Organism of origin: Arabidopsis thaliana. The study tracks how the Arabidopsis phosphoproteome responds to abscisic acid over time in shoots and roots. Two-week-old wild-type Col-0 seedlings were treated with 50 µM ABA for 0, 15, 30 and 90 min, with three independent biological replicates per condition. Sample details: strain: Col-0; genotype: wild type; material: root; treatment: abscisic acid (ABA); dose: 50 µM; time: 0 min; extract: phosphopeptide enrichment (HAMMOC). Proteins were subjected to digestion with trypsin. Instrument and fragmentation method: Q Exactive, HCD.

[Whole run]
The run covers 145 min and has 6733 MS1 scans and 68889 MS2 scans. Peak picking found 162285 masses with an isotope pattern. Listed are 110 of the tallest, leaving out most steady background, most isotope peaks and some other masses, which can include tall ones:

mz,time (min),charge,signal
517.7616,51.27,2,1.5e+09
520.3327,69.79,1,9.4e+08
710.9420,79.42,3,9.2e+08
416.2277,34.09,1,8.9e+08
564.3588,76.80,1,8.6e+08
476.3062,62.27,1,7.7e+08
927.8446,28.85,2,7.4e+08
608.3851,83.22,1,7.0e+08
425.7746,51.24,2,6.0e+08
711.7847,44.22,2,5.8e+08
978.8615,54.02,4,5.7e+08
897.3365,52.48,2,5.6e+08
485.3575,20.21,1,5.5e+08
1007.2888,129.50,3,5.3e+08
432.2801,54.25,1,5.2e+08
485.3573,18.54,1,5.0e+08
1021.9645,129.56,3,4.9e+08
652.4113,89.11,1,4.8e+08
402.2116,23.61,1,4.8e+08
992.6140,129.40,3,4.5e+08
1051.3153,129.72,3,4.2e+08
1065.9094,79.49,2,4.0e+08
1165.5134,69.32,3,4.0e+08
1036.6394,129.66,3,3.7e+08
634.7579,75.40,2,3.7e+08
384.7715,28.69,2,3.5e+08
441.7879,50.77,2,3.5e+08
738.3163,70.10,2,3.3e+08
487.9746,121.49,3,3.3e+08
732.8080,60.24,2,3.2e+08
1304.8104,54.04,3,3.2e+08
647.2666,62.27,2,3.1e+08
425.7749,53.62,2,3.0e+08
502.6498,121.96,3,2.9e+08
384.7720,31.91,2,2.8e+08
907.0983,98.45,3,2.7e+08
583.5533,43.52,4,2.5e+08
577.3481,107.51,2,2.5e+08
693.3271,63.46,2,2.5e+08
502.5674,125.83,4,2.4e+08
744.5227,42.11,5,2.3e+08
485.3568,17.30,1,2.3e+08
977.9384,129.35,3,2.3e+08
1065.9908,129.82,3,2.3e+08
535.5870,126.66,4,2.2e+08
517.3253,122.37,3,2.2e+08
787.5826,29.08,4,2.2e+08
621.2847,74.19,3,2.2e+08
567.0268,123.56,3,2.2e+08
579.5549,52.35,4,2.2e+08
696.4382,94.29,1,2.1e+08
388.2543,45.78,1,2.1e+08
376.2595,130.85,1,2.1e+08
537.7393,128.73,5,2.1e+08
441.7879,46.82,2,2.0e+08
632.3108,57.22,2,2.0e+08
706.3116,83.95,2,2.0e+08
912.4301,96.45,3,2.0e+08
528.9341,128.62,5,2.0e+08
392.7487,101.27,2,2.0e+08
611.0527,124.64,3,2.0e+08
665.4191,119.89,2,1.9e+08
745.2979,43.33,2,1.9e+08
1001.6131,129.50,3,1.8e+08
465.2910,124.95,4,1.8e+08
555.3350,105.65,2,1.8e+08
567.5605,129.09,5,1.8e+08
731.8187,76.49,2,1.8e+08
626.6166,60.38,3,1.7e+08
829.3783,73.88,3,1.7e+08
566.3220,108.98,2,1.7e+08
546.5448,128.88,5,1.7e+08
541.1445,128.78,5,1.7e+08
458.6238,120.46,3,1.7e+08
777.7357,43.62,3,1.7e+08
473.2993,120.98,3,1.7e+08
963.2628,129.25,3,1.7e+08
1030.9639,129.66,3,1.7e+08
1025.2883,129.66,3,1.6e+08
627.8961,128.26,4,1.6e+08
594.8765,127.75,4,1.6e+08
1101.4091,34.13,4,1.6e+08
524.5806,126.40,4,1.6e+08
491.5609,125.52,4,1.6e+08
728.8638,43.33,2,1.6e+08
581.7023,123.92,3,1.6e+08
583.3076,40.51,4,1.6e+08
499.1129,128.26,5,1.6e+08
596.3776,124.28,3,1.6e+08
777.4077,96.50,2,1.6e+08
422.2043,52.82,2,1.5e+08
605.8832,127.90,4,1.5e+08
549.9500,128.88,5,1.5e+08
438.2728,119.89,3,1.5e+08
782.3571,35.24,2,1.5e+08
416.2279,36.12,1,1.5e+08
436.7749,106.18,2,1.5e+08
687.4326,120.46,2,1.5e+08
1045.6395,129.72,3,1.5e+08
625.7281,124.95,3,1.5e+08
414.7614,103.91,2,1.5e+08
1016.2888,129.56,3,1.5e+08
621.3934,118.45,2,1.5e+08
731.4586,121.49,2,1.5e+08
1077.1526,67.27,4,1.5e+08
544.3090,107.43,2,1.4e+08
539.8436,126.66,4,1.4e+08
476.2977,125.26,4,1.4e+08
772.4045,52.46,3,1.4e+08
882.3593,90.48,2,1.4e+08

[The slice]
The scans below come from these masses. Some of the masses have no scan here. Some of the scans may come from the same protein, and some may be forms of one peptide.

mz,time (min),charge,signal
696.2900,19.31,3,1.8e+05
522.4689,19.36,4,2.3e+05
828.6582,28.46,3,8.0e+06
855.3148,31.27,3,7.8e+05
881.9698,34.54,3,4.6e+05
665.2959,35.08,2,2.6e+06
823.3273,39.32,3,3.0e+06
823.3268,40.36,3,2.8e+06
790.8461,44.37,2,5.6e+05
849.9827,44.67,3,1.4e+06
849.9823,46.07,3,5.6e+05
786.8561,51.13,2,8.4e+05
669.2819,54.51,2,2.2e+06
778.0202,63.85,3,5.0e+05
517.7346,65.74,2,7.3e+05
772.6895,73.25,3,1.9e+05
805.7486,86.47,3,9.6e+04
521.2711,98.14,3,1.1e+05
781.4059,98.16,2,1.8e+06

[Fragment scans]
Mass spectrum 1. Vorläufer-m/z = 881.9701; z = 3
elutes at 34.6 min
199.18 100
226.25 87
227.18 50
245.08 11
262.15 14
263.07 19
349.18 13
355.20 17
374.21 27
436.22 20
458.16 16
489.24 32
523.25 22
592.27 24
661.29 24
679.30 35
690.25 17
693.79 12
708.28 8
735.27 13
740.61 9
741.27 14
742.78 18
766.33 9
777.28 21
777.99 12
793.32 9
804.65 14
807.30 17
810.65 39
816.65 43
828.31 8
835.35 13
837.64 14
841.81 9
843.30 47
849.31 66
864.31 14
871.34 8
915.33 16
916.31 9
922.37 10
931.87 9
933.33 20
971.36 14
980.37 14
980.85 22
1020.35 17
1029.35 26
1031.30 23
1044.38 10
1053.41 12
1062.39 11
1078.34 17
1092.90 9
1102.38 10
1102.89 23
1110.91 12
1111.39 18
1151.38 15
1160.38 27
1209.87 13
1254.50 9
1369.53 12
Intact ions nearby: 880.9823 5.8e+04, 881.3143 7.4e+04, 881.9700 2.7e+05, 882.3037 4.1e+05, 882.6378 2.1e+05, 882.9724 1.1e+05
Matched peaks:
ion	m/z
y2	262.15
y3	349.18
y4	436.22
y5	523.25
y6	690.25
y7	777.28
y8	864.31
y9	1031.30
y18(2+)	1078.34
b2	227.18
b3	374.21
b4	489.24
b10	1254.50
b11	1369.53
b12(2+)	742.78
b13(2+)	807.30
y6-98	592.27
y7-98	679.30
y8-98	766.33
y9-98	933.33
y18-98(2+)	1029.35
y20-98(2+)	1160.38
b12-98(2+)	693.79
b14-98(2+)	841.81
a2	199.18
prec-98(3+)	849.31
int(ED)	245.08
int(M(+15.99)D)	263.07
int(PEK)	355.20
Assignment: IIM(+15.99)DPEKS(+79.97)EDDDES(+79.97)SSS(+79.97)SSSSR
Confidence: high

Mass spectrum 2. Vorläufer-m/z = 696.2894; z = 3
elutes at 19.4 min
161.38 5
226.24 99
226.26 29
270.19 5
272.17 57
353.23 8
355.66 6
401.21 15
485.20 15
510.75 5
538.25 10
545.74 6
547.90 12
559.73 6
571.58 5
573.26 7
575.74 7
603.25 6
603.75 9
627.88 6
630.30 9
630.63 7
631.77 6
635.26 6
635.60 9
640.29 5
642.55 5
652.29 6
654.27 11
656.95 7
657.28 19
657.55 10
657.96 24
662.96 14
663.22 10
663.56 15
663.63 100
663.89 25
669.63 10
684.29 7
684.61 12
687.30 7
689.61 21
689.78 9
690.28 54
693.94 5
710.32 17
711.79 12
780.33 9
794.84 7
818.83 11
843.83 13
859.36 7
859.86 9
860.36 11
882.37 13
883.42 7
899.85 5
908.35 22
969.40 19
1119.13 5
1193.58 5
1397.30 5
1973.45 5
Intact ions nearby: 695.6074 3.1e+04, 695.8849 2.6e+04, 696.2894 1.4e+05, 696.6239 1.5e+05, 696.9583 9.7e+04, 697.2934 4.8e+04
Matched peaks:
ion	m/z
y2	272.17
y3	401.21
y5	573.26
y6	710.32
y6(2+)	355.66
y8	882.37
y9	969.40
y9(2+)	485.20
y12(2+)	654.27
y13(2+)	711.79
y15(2+)	818.83
b2	270.19
b6	780.33
b9(2+)	559.73
b10(2+)	603.25
b15(2+)	843.83
b16(2+)	908.35
b3-98	353.23
b8-98	883.42
b9-98(2+)	510.75
b12-98(2+)	640.29
b15-98(2+)	794.84
b16-98(2+)	859.36
prec-98(3+)	663.63
prec-18(3+)	690.28
b16-98(2+) 13C	859.86
b16-98(2+) 13C2	860.36
Assignment: IRT(+79.97)VDDSNHSGDHGDEPR
Confidence: very high

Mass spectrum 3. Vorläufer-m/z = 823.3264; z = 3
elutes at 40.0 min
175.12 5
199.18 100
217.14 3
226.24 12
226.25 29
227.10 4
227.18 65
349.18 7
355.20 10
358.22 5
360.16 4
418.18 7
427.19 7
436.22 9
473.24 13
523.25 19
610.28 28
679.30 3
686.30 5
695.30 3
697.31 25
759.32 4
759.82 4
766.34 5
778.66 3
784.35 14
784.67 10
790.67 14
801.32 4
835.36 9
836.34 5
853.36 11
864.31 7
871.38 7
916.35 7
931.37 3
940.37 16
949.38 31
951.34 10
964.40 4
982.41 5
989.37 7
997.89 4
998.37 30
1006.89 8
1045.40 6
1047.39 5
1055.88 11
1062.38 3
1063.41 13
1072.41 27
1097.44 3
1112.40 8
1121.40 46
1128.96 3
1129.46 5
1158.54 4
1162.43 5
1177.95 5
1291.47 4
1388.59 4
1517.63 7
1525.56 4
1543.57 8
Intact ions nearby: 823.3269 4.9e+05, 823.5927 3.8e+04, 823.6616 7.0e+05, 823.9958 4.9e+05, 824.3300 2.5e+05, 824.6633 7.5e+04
Relative to scan 1, the neutral mass is about 175.93 Da lighter. Recurring here: that scan's b2, y3, y4, y5 and y8.
Matched peaks:
ion	m/z
y1	175.12
y3	349.18
y4	436.22
y5	523.25
y6	610.28
y7	697.31
y8	864.31
y9	951.34
y18(2+)	998.37
y19(2+)	1055.88
y20(2+)	1121.40
y21(2+)	1177.95
b2	227.18
b3	358.22
b4	473.24
b10	1158.54
b12	1388.59
b13	1517.63
b13(2+)	759.32
y7-18	679.30
y8-98	766.34
y9-98	853.36
y9-98(2+)	427.19
y10-98	982.41
y10-18	1062.38
y11-98	1097.44
y15-98	1543.57
y18-98(2+)	949.38
y18-18(2+)	989.37
y19-98(2+)	1006.89
y20-98(2+)	1072.41
y20-18(2+)	1112.40
y21-98(2+)	1128.96
a2	199.18
prec-98(3+)	790.67
int(PE)	227.10
int(PEK)	355.20
int(IMD)	360.16
int(PEKSED)	686.30
b13(2+) 13C	759.82
y21-98(2+) 13C	1129.46
Assignment: IIMDPEKSEDDDESS(+79.97)SSSSSSR
Confidence: moderate
Alternative assignments: IIMDPEKSEDDDES(+79.97)SSSSSSSR, very low
The site of the modification is ambiguous.

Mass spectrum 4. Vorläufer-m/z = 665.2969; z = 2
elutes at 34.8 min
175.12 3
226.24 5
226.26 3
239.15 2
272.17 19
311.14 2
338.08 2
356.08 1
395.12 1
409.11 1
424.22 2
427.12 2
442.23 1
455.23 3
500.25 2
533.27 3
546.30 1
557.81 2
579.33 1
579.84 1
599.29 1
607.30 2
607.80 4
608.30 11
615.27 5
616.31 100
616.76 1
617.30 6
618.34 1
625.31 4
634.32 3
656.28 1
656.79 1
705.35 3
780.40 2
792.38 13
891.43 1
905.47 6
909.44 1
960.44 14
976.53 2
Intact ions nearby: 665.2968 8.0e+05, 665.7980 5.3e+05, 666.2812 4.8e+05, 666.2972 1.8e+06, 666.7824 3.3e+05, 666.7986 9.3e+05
Matched peaks:
ion	m/z
y1	175.12
y2	272.17
b4	500.25
b5	615.27
b7	891.43
b2-17	239.15
b8-98	960.44
prec-98(2+)	616.31
prec-17(2+)	656.79
Assignment: VREDDLYS(+79.97)PR
Confidence: very high

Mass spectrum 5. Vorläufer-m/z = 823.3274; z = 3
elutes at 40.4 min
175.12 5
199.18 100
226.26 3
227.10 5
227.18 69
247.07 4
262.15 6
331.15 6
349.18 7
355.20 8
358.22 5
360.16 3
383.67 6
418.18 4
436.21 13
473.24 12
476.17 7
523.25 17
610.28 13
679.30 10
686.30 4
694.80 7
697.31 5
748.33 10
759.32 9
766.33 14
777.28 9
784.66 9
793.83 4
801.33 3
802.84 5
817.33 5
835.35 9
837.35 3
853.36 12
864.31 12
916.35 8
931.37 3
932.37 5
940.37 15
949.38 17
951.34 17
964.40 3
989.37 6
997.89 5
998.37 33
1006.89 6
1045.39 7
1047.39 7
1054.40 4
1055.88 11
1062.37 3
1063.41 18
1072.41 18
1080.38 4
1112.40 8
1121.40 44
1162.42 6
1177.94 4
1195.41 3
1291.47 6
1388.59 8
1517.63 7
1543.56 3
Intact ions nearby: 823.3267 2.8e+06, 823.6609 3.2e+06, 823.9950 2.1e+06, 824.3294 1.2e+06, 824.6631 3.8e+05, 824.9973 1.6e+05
Compared with scan 1, this peptide measures about 175.93 Da lighter. The peaks in common include scan 1's b2, y2, y3, y4, y5, y7 and y8.
Matched peaks:
ion	m/z
y1	175.12
y2	262.15
y3	349.18
y4	436.21
y5	523.25
y6	610.28
y7	777.28
y8	864.31
y9	951.34
y9(2+)	476.17
y10	1080.38
y11	1195.41
y18(2+)	998.37
y19(2+)	1055.88
y20(2+)	1121.40
y21(2+)	1177.94
b2	227.18
b3	358.22
b4	473.24
b12	1388.59
b12(2+)	694.80
b13	1517.63
b13(2+)	759.32
b14(2+)	802.84
y7-98	679.30
y8-98	766.33
y8-98(2+)	383.67
y9-98	853.36
y10-18	1062.37
y15-98	1543.56
y18-98(2+)	949.38
y18-18(2+)	989.37
y19-98(2+)	1006.89
y20-98(2+)	1072.41
y20-18(2+)	1112.40
b14-18(2+)	793.83
b15-18(2+)	837.35
a2	199.18
prec-18(3+)	817.33
int(PE)	227.10
int(MD)	247.07
int(PEK)	355.20
int(IMD)	360.16
int(PEKSED)	686.30
Assignment: IIMDPEKSEDDDESSS(+79.97)SSSSSR
Confidence: moderate
Alternative assignments: IIMDPEKSEDDDESS(+79.97)SSSSSSR, very low
The site of the modification is ambiguous.

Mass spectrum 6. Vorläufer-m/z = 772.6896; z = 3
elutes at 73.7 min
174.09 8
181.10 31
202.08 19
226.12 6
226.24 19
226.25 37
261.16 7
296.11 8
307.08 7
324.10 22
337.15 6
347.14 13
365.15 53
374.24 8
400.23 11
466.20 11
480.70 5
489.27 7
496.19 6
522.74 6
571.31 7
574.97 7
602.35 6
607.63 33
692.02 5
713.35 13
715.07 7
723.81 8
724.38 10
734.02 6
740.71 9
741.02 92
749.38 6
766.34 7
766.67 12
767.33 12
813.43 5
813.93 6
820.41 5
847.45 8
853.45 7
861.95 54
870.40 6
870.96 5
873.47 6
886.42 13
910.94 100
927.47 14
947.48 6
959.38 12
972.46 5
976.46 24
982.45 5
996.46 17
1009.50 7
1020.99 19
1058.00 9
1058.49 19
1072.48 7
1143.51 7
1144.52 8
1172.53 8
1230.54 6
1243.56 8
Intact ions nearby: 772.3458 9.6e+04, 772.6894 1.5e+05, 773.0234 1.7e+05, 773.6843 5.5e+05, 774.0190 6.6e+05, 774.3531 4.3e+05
Matched peaks:
ion	m/z
y3	400.23
y15(2+)	910.94
y16(2+)	976.46
y17(2+)	1058.00
b2	202.08
b3	365.15
b4	496.19
y14-98(2+)	813.43
y15-98(2+)	861.95
y16-98(2+)	927.47
b3-18	347.14
b9-17	972.46
a2	174.09
a3	337.15
y14-98(2+) 13C	813.93
y17(2+) 13C	1058.49
Assignment: NSYMPPSLVYEQRPSS(+79.97)PQR
Confidence: low
Alternative assignments: NSYMPPSLVYEQRPS(+79.97)SPQR, very low; NSYMPPS(+79.97)LVYEQRPSSPQR, very low
The site of the modification is ambiguous.

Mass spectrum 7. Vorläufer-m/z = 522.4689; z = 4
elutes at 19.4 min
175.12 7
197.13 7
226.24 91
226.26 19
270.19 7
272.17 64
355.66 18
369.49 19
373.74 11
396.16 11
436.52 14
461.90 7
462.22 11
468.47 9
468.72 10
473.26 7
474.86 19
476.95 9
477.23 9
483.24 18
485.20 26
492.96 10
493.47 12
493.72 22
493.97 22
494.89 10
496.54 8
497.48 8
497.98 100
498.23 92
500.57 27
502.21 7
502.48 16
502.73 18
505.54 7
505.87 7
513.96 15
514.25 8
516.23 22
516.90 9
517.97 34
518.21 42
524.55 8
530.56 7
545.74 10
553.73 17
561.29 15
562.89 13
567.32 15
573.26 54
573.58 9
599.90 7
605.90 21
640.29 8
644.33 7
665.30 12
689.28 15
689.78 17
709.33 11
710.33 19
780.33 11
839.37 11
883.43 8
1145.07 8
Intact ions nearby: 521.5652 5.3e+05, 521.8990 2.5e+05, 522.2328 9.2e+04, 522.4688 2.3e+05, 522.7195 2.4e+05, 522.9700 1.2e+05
The same neutral mass as scan 2, at another charge and at about the same time. Shared peaks include that scan's b2, b6, y2, y5, y6, y6(2+) and y9(2+).
Matched peaks:
ion	m/z
y1	175.12
y2	272.17
y5	573.26
y6	710.33
y6(2+)	355.66
y9(2+)	485.20
y10(2+)	553.73
y10(3+)	369.49
y12(3+)	436.52
y13(3+)	474.86
b2	270.19
b5	665.30
b6	780.33
b12(2+)	689.28
b13(3+)	505.54
b14(3+)	524.55
b15(3+)	562.89
b16(3+)	605.90
y4-18	498.23
b5-98	567.32
b8-98	883.43
b12-98(2+)	640.29
prec-98(4+)	497.98
prec-18(4+)	517.97
prec-17(4+)	518.21
b13(3+) 13C	505.87
b12(2+) 13C	689.78
Assignment: IRT(+79.97)VDDSNHSGDHGDEPR
Confidence: very high

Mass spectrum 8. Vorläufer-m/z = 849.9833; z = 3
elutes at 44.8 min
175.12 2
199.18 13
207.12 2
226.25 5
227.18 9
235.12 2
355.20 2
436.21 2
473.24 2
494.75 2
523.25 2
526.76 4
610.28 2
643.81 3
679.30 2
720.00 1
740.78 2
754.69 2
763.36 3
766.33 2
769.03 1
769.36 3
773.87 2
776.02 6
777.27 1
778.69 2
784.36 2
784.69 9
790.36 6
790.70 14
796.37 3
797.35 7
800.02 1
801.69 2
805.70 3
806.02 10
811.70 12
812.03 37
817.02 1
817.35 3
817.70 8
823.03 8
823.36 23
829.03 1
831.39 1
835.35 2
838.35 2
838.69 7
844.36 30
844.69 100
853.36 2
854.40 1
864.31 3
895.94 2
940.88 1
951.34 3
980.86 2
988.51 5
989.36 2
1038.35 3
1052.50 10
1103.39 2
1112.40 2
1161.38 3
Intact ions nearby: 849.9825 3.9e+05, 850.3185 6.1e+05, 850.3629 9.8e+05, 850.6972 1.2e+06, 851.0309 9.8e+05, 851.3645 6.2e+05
Compared with scan 1, the neutral mass is about 95.96 Da lighter. The peaks in common include that scan's b2, y4, y5, y7 and y8.
Matched peaks:
ion	m/z
y1	175.12
y4	436.21
y5	523.25
y6	610.28
y7	777.27
y8	864.31
y9	951.34
y18(2+)	1038.35
y20(2+)	1161.38
b2	227.18
b4	473.24
y7-98	679.30
y8-98	766.33
y9-98	853.36
y18-98(2+)	989.36
y20-98(2+)	1112.40
a2	199.18
Assignment: IIMDPEKS(+79.97)EDDDESSS(+79.97)SSSSSR
Confidence: moderate
Alternative assignments: IIMDPEKS(+79.97)EDDDESSSS(+79.97)SSSSR, very low
The site of the modification is ambiguous.

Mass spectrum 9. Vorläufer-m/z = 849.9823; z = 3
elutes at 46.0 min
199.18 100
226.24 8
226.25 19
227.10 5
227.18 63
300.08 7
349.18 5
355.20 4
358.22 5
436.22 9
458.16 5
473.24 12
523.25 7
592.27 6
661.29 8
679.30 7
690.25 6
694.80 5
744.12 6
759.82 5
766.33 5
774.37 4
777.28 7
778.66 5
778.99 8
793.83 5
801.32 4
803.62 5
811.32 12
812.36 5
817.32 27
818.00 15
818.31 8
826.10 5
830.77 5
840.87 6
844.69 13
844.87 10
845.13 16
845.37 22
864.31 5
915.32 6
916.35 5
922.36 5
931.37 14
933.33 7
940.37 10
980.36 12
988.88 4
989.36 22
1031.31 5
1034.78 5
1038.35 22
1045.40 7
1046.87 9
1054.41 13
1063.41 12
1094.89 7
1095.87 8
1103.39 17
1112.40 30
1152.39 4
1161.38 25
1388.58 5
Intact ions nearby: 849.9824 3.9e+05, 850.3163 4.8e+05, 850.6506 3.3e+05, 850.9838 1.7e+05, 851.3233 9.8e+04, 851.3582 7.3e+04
Compared with scan 1, the neutral mass is about 95.96 Da lighter. Recurring here: that scan's b2, y3, y4, y5, y6, y7, y8 and y9. Moved by the same mass, divided by the ion's charge: that scan's b12(2+) to 694.80.
Matched peaks:
ion	m/z
y3	349.18
y4	436.22
y5	523.25
y6	690.25
y7	777.28
y8	864.31
y9	1031.31
y18(2+)	1038.35
y19(2+)	1095.87
y20(2+)	1161.38
b2	227.18
b3	358.22
b4	473.24
b12	1388.58
b12(2+)	694.80
y6-98	592.27
y7-98	679.30
y8-98	766.33
y9-98	933.33
y18-98(2+)	989.36
y19-98(2+)	1046.87
y20-98(2+)	1112.40
y20-18(2+)	1152.39
b14-98(2+)	793.83
a2	199.18
prec-98(3+)	817.32
int(PE)	227.10
int(PEK)	355.20
Assignment: IIMDPEKSEDDDES(+79.97)SSS(+79.97)SSSSR
Confidence: high
Alternative assignments: IIMDPEKSEDDDES(+79.97)SSSS(+79.97)SSSR, very low
The site of the modification is ambiguous.

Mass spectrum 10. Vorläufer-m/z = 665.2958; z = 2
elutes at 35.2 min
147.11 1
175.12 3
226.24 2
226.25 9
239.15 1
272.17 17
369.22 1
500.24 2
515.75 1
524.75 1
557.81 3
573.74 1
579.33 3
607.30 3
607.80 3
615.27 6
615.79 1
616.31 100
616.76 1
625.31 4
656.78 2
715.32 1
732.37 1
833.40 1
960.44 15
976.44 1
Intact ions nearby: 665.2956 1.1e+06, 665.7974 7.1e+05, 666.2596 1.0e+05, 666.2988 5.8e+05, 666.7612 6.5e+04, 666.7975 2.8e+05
The same precursor as scan 4 and at about the same time. Recurring here: scan 4's b4, b5, y1 and y2.
Matched peaks:
ion	m/z
y1	175.12
y2	272.17
y5	715.32
b4	500.24
b5	615.27
y6-98	732.37
y8-98	976.44
b2-17	239.15
b8-98	960.44
prec-98(2+)	616.31
prec-17(2+)	656.78
Assignment: VREDDLYS(+79.97)PR
Confidence: very high

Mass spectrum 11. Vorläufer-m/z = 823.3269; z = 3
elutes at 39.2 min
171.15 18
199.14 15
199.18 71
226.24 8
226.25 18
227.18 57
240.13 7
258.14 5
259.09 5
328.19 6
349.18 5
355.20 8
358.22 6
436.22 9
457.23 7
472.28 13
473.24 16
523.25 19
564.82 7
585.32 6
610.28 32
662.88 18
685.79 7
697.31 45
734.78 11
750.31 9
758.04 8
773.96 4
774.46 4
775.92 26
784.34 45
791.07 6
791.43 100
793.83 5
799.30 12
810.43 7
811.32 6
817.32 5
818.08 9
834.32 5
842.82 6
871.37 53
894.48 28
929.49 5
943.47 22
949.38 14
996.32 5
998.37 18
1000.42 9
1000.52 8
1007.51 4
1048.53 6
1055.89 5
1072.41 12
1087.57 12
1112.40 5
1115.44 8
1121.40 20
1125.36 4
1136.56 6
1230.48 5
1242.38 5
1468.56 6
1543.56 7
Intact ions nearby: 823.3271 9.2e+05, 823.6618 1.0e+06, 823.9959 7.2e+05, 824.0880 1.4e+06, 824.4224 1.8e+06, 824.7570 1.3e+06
Relative to scan 9, this peptide measures about 79.97 Da lighter. The peaks in common include that scan's b2, b3, b4, y3, y4 and y5. Shifted by that mass, divided by the ion's charge: that scan's y6 to 610.28, y7 to 697.31, y8 to 784.34, y18(2+) to 998.37, y20(2+) to 1121.40.
Matched peaks:
ion	m/z
y3	349.18
y4	436.22
y5	523.25
y6	610.28
y7	697.31
y8	784.34
y9	871.37
y10	1000.42
y11	1115.44
y12	1230.48
y18(2+)	998.37
y20(2+)	1121.40
b2	227.18
b3	358.22
b4	473.24
b12	1468.56
b12(2+)	734.78
b13(2+)	799.30
b14(2+)	842.82
y15-98	1543.56
y18-98(2+)	949.38
y20-98(2+)	1072.41
y20-18(2+)	1112.40
b12-98(2+)	685.79
b13-98(2+)	750.31
b14-98(2+)	793.83
a2	199.18
prec-18(3+)	817.32
int(EK-18)	240.13
int(EK)	258.14
int(PEK)	355.20
Assignment: IIMDPEKS(+79.97)EDDDESSSSSSSSR
Confidence: very high

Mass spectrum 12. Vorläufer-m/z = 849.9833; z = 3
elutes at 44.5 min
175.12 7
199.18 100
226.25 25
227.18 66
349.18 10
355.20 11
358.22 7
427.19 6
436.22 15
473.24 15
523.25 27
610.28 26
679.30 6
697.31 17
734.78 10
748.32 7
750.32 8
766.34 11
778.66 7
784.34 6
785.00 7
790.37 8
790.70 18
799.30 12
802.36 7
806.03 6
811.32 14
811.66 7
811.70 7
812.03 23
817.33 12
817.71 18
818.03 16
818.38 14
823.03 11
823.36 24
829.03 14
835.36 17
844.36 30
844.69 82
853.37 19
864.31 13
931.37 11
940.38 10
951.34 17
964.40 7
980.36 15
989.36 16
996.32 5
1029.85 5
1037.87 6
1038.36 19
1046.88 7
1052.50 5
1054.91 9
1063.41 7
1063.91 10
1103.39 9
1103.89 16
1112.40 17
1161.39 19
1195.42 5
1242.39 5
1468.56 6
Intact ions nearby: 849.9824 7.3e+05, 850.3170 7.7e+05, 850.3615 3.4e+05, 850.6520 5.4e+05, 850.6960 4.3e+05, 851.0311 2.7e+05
Same precursor as scan 9, but 2 min earlier. A modification may sit on another residue here, which would move the fragments between the two sites. Shared peaks include scan 9's b3, b4, y3, y4, y5, y8, y18(2+) and y20(2+).
Matched peaks:
ion	m/z
y1	175.12
y3	349.18
y4	436.22
y5	523.25
y6	610.28
y7	697.31
y8	864.31
y9	951.34
y11	1195.42
y18(2+)	1038.36
y20(2+)	1161.39
b2	227.18
b3	358.22
b4	473.24
b12	1468.56
b12(2+)	734.78
b13(2+)	799.30
y7-18	679.30
y8-98	766.34
y9-98	853.37
y9-98(2+)	427.19
y18-98(2+)	989.36
y19-98(2+)	1046.88
y20-98(2+)	1112.40
b13-98(2+)	750.32
a2	199.18
prec-98(3+)	817.33
int(PEK)	355.20
Assignment: IIMDPEKS(+79.97)EDDDESS(+79.97)SSSSSSR
Confidence: moderate
Alternative assignments: IIMDPEKS(+79.97)EDDDES(+79.97)SSSSSSSR, very low; IIMDPEKS(+79.97)EDDDESSS(+79.97)SSSSSR, very low
The site of the modification is ambiguous.

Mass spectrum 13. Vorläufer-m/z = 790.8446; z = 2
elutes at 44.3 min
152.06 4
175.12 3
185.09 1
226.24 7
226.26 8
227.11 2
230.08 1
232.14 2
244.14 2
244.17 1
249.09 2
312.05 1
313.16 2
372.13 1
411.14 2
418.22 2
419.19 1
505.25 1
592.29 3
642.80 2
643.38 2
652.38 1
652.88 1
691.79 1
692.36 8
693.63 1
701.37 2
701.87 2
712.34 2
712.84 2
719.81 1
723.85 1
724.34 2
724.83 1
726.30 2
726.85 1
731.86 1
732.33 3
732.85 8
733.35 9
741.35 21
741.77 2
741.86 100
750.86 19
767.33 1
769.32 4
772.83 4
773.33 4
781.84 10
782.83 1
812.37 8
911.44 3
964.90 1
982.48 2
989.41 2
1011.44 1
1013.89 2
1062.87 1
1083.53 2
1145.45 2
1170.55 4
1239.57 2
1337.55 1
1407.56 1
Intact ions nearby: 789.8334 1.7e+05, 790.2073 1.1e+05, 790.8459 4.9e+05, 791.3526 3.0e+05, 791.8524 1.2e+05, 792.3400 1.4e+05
Matched peaks:
ion	m/z
y1	175.12
y2	232.14
y3	418.22
y4	505.25
y5	592.29
y7	812.37
y8	911.44
y9	982.48
y10	1083.53
y11	1170.55
y12	1337.55
b2	244.14
b3	411.14
b7	769.32
b9	989.41
y12-98	1239.57
b2-17	227.11
b3-98	313.16
prec-98(2+)	741.86
prec-18(2+)	781.84
Assignment: SRS(+79.97)STAVGYSSWGR
Confidence: very high

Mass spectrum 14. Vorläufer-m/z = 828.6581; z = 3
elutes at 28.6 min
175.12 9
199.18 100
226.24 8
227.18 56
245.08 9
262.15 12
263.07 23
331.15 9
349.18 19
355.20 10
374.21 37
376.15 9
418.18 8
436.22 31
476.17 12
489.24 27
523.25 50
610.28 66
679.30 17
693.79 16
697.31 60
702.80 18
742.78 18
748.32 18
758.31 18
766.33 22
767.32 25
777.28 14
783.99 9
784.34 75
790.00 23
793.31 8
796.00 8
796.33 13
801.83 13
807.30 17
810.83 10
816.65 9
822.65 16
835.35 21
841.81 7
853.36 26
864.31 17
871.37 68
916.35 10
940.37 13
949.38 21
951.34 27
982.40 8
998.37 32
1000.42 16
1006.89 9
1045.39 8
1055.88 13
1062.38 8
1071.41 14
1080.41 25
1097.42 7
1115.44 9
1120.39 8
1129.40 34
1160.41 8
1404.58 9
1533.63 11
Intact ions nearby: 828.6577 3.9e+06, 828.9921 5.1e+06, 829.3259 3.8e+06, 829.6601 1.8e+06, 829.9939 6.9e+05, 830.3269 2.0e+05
Compared with scan 1, the neutral mass is about 159.94 Da lighter. Shared peaks include scan 1's b3, b4, b12(2+), b13(2+), y2, y3, y4 and y5. Moved by the same mass, divided by the ion's charge: that scan's y9 to 871.37, y18(2+) to 998.37.
Matched peaks:
ion	m/z
y1	175.12
y2	262.15
y3	349.18
y4	436.22
y5	523.25
y6	610.28
y7	697.31
y8	784.34
y9	871.37
y10	1000.42
y11	1115.44
y18(2+)	998.37
y19(2+)	1055.88
y20(2+)	1129.40
b2	227.18
b3	374.21
b4	489.24
b12(2+)	742.78
b13(2+)	807.30
y7-18	679.30
y8-18	766.33
y8-17	767.32
y9-18	853.36
y10-18	982.40
y18-98(2+)	949.38
y19-98(2+)	1006.89
y20-98(2+)	1080.41
y20-18(2+)	1120.39
b12-98(2+)	693.79
b13-98(2+)	758.31
b14-98(2+)	801.83
b14-18(2+)	841.81
a2	199.18
prec-98(3+)	796.00
prec-18(3+)	822.65
int(ED)	245.08
int(M(+15.99)D)	263.07
int(PEK)	355.20
int(IM(+15.99)D)	376.15
prec-98(3+) 13C	796.33
Assignment: IIM(+15.99)DPEKS(+79.97)EDDDESSSSSSSSR
Confidence: moderate
Alternative assignments: IIM(+15.99)DPEKSEDDDESSS(+79.97)SSSSSR, very low; IIM(+15.99)DPEKSEDDDESS(+79.97)SSSSSSR, very low
The site of the modification is ambiguous.

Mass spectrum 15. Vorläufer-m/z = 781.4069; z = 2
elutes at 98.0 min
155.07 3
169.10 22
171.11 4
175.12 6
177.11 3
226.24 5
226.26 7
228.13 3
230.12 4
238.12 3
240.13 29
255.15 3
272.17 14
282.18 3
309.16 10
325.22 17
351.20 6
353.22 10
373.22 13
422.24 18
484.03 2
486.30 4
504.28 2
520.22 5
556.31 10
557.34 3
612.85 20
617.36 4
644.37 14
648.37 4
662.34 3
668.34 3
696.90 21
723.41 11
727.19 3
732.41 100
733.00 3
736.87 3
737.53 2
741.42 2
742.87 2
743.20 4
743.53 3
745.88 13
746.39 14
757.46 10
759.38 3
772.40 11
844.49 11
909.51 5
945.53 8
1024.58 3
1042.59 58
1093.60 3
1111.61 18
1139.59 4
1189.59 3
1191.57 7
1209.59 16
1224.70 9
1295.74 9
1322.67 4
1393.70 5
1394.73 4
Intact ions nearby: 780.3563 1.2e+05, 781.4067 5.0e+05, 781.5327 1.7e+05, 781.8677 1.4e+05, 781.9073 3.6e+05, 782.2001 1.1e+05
Matched peaks:
ion	m/z
y1	175.12
y2	272.17
y3	373.22
y4	486.30
y5	557.34
y6	644.37
y7	757.46
y8	844.49
y9	945.53
y10	1042.59
y11	1209.59
y12	1322.67
y13	1393.70
y14(2+)	745.88
b2	169.10
b3	240.13
b4	353.22
b5	520.22
b12	1189.59
y2-17	255.15
y10-18	1024.58
y11-98	1111.61
y11-18	1191.57
y11-98(2+)	556.31
y12-98	1224.70
y12-98(2+)	612.85
y13-98	1295.74
y13-98(2+)	648.37
y14-98(2+)	696.90
b5-98	422.24
a4	325.22
prec-98(2+)	732.41
prec-18(2+)	772.40
int(PAI)	282.18
y14(2+) 13C	746.39
Assignment: APAIS(+79.97)PTSLSALTPR
Confidence: very high

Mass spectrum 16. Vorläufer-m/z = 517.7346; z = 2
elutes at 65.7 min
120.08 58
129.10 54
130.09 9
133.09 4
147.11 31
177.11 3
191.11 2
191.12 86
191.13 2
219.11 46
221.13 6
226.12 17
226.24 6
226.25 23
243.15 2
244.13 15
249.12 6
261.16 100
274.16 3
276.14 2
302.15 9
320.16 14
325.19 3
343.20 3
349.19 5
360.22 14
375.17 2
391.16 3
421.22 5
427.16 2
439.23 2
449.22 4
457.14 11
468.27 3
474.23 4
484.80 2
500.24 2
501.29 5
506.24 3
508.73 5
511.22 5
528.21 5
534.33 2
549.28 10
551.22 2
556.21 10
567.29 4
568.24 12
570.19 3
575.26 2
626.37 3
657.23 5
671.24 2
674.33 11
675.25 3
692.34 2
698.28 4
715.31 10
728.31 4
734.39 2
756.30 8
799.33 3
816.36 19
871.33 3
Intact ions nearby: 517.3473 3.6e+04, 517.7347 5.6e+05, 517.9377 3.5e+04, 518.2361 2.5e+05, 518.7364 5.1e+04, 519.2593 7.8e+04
Matched peaks:
ion	m/z
y1	147.11
y2	261.16
y3	360.22
y4	511.22
y5	568.24
y6	715.31
y7	816.36
b2	219.11
b3	320.16
b6	675.25
y1-18	129.10
y1-17	130.09
y2-18	243.15
y2-17	244.13
y3-17	343.20
y5-17	551.22
y6-17	698.28
y7-17	799.33
b3-18	302.15
b4-18	449.22
b5-18	506.24
b6-18	657.23
b7-18	756.30
b8-17	871.33
a2	191.12
prec-18(2+)	508.73
int(FT-28)	221.13
int(FT)	249.12
int(TFGC(+47.98))	457.14
imm. F	120.08
Assignment: AFTFGC(+47.98)VNK
Confidence: high

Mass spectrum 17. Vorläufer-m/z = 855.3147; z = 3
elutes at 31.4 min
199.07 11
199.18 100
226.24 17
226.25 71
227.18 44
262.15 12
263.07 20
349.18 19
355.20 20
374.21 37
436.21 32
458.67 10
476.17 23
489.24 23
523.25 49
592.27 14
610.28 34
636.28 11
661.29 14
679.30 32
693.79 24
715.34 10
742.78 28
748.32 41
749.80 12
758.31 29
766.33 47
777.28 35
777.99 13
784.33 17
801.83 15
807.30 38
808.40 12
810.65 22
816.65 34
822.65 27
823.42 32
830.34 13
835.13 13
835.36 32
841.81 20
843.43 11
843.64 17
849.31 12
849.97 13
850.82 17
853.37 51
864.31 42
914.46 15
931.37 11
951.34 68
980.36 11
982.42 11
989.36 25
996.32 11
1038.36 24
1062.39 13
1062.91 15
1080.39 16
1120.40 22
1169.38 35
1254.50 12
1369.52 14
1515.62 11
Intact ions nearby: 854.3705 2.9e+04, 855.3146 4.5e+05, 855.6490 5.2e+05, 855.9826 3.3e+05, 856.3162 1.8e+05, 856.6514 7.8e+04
Relative to scan 1, the neutral mass is about 79.97 Da lighter. Shared peaks include scan 1's b12(2+), b13(2+), y2, y3, y4, y5, y7 and y8. Shifted by that mass: scan 1's y9 to 951.34.
Matched peaks:
ion	m/z
y2	262.15
y3	349.18
y4	436.21
y5	523.25
y7	777.28
y8	864.31
y9	951.34
y9(2+)	476.17
y10	1080.39
y20(2+)	1169.38
b2	227.18
b3	374.21
b4	489.24
b6	715.34
b7	843.43
b10	1254.50
b11	1369.52
b12(2+)	742.78
b13(2+)	807.30
b14(2+)	850.82
y6-98	592.27
y7-98	679.30
y8-98	766.33
y9-98	853.37
y18-98(2+)	989.36
y20-98(2+)	1120.40
b11-98(2+)	636.28
b12-98(2+)	693.79
b13-98	1515.62
b13-98(2+)	758.31
b14-98(2+)	801.83
b14-18(2+)	841.81
a2	199.18
prec-98(3+)	822.65
prec-18(3+)	849.31
int(M(+15.99)D)	263.07
int(PEK)	355.20
Assignment: IIM(+15.99)DPEKS(+79.97)EDDDESSSS(+79.97)SSSSR
Confidence: low
Alternative assignments: IIM(+15.99)DPEKS(+79.97)EDDDESSS(+79.97)SSSSSR, very low; IIM(+15.99)DPEKS(+79.97)EDDDESSSSS(+79.97)SSSR, very low
The site of the modification is ambiguous.

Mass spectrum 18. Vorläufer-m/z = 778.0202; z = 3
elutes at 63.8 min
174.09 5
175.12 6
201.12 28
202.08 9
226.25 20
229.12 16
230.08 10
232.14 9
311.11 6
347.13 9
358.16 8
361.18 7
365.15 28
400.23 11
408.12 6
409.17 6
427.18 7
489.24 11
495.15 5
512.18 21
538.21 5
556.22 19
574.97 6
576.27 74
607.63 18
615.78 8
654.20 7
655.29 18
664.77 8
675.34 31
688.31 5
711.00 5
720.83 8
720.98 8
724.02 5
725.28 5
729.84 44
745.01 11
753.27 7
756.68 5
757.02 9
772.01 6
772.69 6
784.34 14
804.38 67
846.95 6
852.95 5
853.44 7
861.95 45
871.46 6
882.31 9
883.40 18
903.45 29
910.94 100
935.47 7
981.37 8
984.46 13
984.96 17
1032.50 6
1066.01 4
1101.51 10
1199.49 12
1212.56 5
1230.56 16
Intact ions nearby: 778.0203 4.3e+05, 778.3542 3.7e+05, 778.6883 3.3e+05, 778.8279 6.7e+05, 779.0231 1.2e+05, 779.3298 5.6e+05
Matched peaks:
ion	m/z
y1	175.12
y3	400.23
y15(2+)	910.94
y16(2+)	984.46
y17(3+)	711.00
b2	202.08
b3	365.15
b4	512.18
y10-18(2+)	655.29
y15-98(2+)	861.95
y16-98(2+)	935.47
b3-18	347.13
b4-17	495.15
a2	174.09
prec-64(3+)	756.68
prec-18(3+)	772.01
prec-64(3+) 13C	757.02
y16(2+) 13C	984.96
Assignment: NSYM(+15.99)PPSLVYEQRPSS(+79.97)PQR
Confidence: low
Alternative assignments: NSYM(+15.99)PPSLVYEQRPS(+79.97)SPQR, very low; NSYM(+15.99)PPS(+79.97)LVYEQRPSSPQR, very low
The site of the modification is ambiguous.

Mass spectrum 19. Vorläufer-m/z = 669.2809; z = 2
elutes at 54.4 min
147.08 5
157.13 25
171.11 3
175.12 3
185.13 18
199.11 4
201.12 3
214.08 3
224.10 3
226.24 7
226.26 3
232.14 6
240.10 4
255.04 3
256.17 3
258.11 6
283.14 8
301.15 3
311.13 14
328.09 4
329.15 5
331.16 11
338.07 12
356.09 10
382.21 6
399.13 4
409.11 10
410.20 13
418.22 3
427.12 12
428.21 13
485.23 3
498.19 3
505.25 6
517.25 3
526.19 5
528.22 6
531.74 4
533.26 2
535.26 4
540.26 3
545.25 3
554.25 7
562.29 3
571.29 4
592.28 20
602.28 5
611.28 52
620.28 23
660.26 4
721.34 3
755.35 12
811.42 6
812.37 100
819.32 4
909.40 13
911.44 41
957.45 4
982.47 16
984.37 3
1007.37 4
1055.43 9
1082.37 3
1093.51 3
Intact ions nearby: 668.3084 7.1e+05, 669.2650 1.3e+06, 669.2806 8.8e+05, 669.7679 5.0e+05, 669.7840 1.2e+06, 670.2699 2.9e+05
Against scan 13, the neutral mass is about 243.13 Da lighter. The peaks in common include scan 13's y1, y2, y3, y4, y5, y7, y8 and y9. Moved by the same mass: scan 13's b7 to 526.19 (b5 here).
Matched peaks:
ion	m/z
y1	175.12
y2	232.14
y3	418.22
y4	505.25
y5	592.28
y6	755.35
y7	812.37
y8	911.44
y9	982.47
b2	255.04
b3	356.09
b4	427.12
b5	526.19
y10-18(2+)	533.26
b3-98	258.11
b3-18	338.07
b4-98	329.15
b4-18	409.11
b5-98	428.21
b6-98	485.23
a3	328.09
a4	399.13
a5	498.19
int(AV)	171.11
Assignment: S(+79.97)STAVGYSSWGR
Confidence: low
Alternative assignments: SS(+79.97)TAVGYSSWGR, low
The site of the modification is ambiguous.

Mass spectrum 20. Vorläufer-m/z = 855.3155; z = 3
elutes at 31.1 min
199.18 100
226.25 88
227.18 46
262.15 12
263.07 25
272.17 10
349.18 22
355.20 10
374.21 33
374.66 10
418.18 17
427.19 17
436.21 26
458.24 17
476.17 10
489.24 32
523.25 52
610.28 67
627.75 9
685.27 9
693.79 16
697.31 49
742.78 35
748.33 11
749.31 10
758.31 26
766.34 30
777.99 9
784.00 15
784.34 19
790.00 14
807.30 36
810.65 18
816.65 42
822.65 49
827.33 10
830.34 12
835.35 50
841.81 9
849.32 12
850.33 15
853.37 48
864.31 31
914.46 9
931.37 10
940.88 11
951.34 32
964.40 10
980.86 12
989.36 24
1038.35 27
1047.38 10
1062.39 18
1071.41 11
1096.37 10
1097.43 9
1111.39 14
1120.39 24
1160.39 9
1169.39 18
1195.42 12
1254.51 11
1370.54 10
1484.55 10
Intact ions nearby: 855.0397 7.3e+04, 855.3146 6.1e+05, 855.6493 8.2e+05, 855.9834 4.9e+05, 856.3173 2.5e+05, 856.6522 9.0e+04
Against scan 1, this peptide measures about 79.96 Da lighter. Shared peaks include that scan's b10, b12(2+), b13(2+), y2, y3, y4, y5 and y8. Shifted by that mass, divided by the ion's charge: scan 1's y6 to 610.28, y7 to 697.31, y9 to 951.34, y18(2+) to 1038.35.
Matched peaks:
ion	m/z
y2	262.15
y3	349.18
y4	436.21
y5	523.25
y6	610.28
y7	697.31
y8	864.31
y9	951.34
y9(2+)	476.17
y11	1195.42
y18(2+)	1038.35
y20(2+)	1169.39
b2	227.18
b3	374.21
b4	489.24
b10	1254.51
b10(2+)	627.75
b11(2+)	685.27
b12	1484.55
b12(2+)	742.78
b13(2+)	807.30
y8-98	766.34
y9-98	853.37
y9-98(2+)	427.19
y11-98	1097.43
y18-98(2+)	989.36
y20-98(2+)	1120.39
y20-18(2+)	1160.39
b12-98(2+)	693.79
b13-98(2+)	758.31
b14-18(2+)	841.81
a2	199.18
prec-98(3+)	822.65
prec-18(3+)	849.32
int(M(+15.99)D)	263.07
int(PEK)	355.20
Assignment: IIM(+15.99)DPEKS(+79.97)EDDDESS(+79.97)SSSSSSR
Confidence: high
Alternative assignments: IIM(+15.99)DPEKS(+79.97)EDDDES(+79.97)SSSSSSSR, very low
The site of the modification is ambiguous.

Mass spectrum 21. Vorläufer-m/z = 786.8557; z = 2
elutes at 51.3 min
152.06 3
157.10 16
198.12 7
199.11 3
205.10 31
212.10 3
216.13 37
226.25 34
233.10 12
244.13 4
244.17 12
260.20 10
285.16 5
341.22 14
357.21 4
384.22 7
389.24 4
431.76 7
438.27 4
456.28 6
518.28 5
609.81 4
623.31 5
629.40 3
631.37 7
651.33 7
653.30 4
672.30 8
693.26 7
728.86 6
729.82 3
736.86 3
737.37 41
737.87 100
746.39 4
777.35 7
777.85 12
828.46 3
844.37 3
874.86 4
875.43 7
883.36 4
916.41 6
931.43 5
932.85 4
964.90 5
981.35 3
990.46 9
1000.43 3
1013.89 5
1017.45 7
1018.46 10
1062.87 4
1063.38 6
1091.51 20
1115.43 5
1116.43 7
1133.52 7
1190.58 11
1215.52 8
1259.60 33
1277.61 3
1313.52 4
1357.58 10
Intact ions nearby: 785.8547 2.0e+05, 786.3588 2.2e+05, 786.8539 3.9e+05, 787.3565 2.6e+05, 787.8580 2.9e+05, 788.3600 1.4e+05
Matched peaks:
ion	m/z
y2	260.20
y3	389.24
y4	518.28
y5	631.37
y6	746.39
y7	875.43
y8	990.46
y9	1091.51
y10	1190.58
y11	1357.58
b2	216.13
b11	1313.52
y11-98	1259.60
b2-18	198.12
b2-17	199.11
b3-98	285.16
b4-98	384.22
b8-98	844.37
prec-98(2+)	737.87
prec-18(2+)	777.85
Assignment: SKS(+79.97)VTDEDLEELK
Confidence: very high

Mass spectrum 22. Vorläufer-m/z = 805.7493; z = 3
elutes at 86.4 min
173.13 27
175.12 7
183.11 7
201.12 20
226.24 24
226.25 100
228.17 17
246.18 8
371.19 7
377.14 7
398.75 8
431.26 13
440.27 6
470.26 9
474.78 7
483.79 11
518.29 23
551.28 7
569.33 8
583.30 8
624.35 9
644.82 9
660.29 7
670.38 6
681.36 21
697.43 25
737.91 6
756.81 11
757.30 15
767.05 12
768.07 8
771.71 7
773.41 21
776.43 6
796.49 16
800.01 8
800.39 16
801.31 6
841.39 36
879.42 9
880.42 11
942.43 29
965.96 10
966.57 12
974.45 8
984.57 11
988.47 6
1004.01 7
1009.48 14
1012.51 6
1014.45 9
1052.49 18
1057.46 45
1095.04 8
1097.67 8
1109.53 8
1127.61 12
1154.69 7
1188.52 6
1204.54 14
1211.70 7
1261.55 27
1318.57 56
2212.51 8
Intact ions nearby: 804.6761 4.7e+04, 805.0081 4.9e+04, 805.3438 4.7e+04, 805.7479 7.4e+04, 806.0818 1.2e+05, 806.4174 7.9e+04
Matched peaks:
ion	m/z
y2	246.18
y4	431.26
y5	518.29
y6	681.36
y7	841.39
y8	942.43
y9	1057.46
y10	1204.54
y11	1261.55
y12	1318.57
b2	228.17
b7	697.43
b8	796.49
b8(2+)	398.75
b10	984.57
b11	1097.67
b12	1154.69
b13	1211.70
b9-18(2+)	440.27
b10-18	966.57
b10-18(2+)	483.79
b12-17(2+)	569.33
b20-18(2+)	1012.51
int(VT-28)	173.13
int(VT-18)	183.11
int(VT)	201.12
int(PTTA)	371.19
int(GGFD)	377.14
int(PTTAV)	470.26
Assignment: VKPTTAVVTSLGGFDTC(+57.02)YSGQVK
Confidence: very high

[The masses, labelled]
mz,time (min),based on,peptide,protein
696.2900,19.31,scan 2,IRT(+79.97)VDDSNHSGDHGDEPR,hypothetical protein (A0A178UNC8)
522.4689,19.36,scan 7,IRT(+79.97)VDDSNHSGDHGDEPR,hypothetical protein (A0A178UNC8)
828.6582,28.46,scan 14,IIM(+15.99)DPEKS(+79.97)EDDDESSSSSSSSR (site uncertain),STL2P
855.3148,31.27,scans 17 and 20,IIM(+15.99)DPEKS(+79.97)EDDDESS(+79.97)SSSSSSR (site uncertain),STL2P
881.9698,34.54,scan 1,IIM(+15.99)DPEKS(+79.97)EDDDES(+79.97)SSS(+79.97)SSSSR,STL2P
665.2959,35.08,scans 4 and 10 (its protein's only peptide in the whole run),VREDDLYS(+79.97)PR,SCL28 (rests on one peptide)
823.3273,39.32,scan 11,IIMDPEKS(+79.97)EDDDESSSSSSSSR,STL2P
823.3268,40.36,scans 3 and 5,IIMDPEKSEDDDESS(+79.97)SSSSSSR (site uncertain),STL2P
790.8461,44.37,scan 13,SRS(+79.97)STAVGYSSWGR,hypothetical protein (A0A178UNC8)
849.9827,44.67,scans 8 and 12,IIMDPEKS(+79.97)EDDDESSS(+79.97)SSSSSR (site uncertain),STL2P
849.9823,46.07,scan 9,IIMDPEKSEDDDES(+79.97)SSS(+79.97)SSSSR (site uncertain),STL2P
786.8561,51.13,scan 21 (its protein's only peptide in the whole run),SKS(+79.97)VTDEDLEELK,hypothetical protein (A0A178V6W5) (rests on one peptide)
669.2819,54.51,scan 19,S(+79.97)STAVGYSSWGR (site uncertain),hypothetical protein (A0A178UNC8)
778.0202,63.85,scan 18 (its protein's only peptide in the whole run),NSYM(+15.99)PPSLVYEQRPSS(+79.97)PQR (site uncertain),hypothetical protein (A0A654ETK0) (rests on one peptide)
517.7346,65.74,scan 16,AFTFGC(+47.98)VNK,MOJ9.20
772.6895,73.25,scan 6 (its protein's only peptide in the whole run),NSYMPPSLVYEQRPSS(+79.97)PQR (site uncertain),hypothetical protein (A0A654ETK0) (rests on one peptide)
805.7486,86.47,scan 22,VKPTTAVVTSLGGFDTC(+57.02)YSGQVK,MOJ9.20
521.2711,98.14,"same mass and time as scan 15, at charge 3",APAIS(+79.97)PTSLSALTPR,hypothetical protein (A0A178UNC8)
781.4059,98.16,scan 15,APAIS(+79.97)PTSLSALTPR,hypothetical protein (A0A178UNC8)

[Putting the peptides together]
- Scans 2, 7, 13, 15 and 19: 4 peptides of hypothetical protein (At5g62865, A0A178UNC8). These scans cover residues 29-60 and 147-161 of its 167 residues.
- Scans 16 and 22: 2 peptides of Eukaryotic aspartyl protease family protein (MOJ9.20, F4K5B9). These scans cover residues 215-223 and 358-380 of its 455 residues.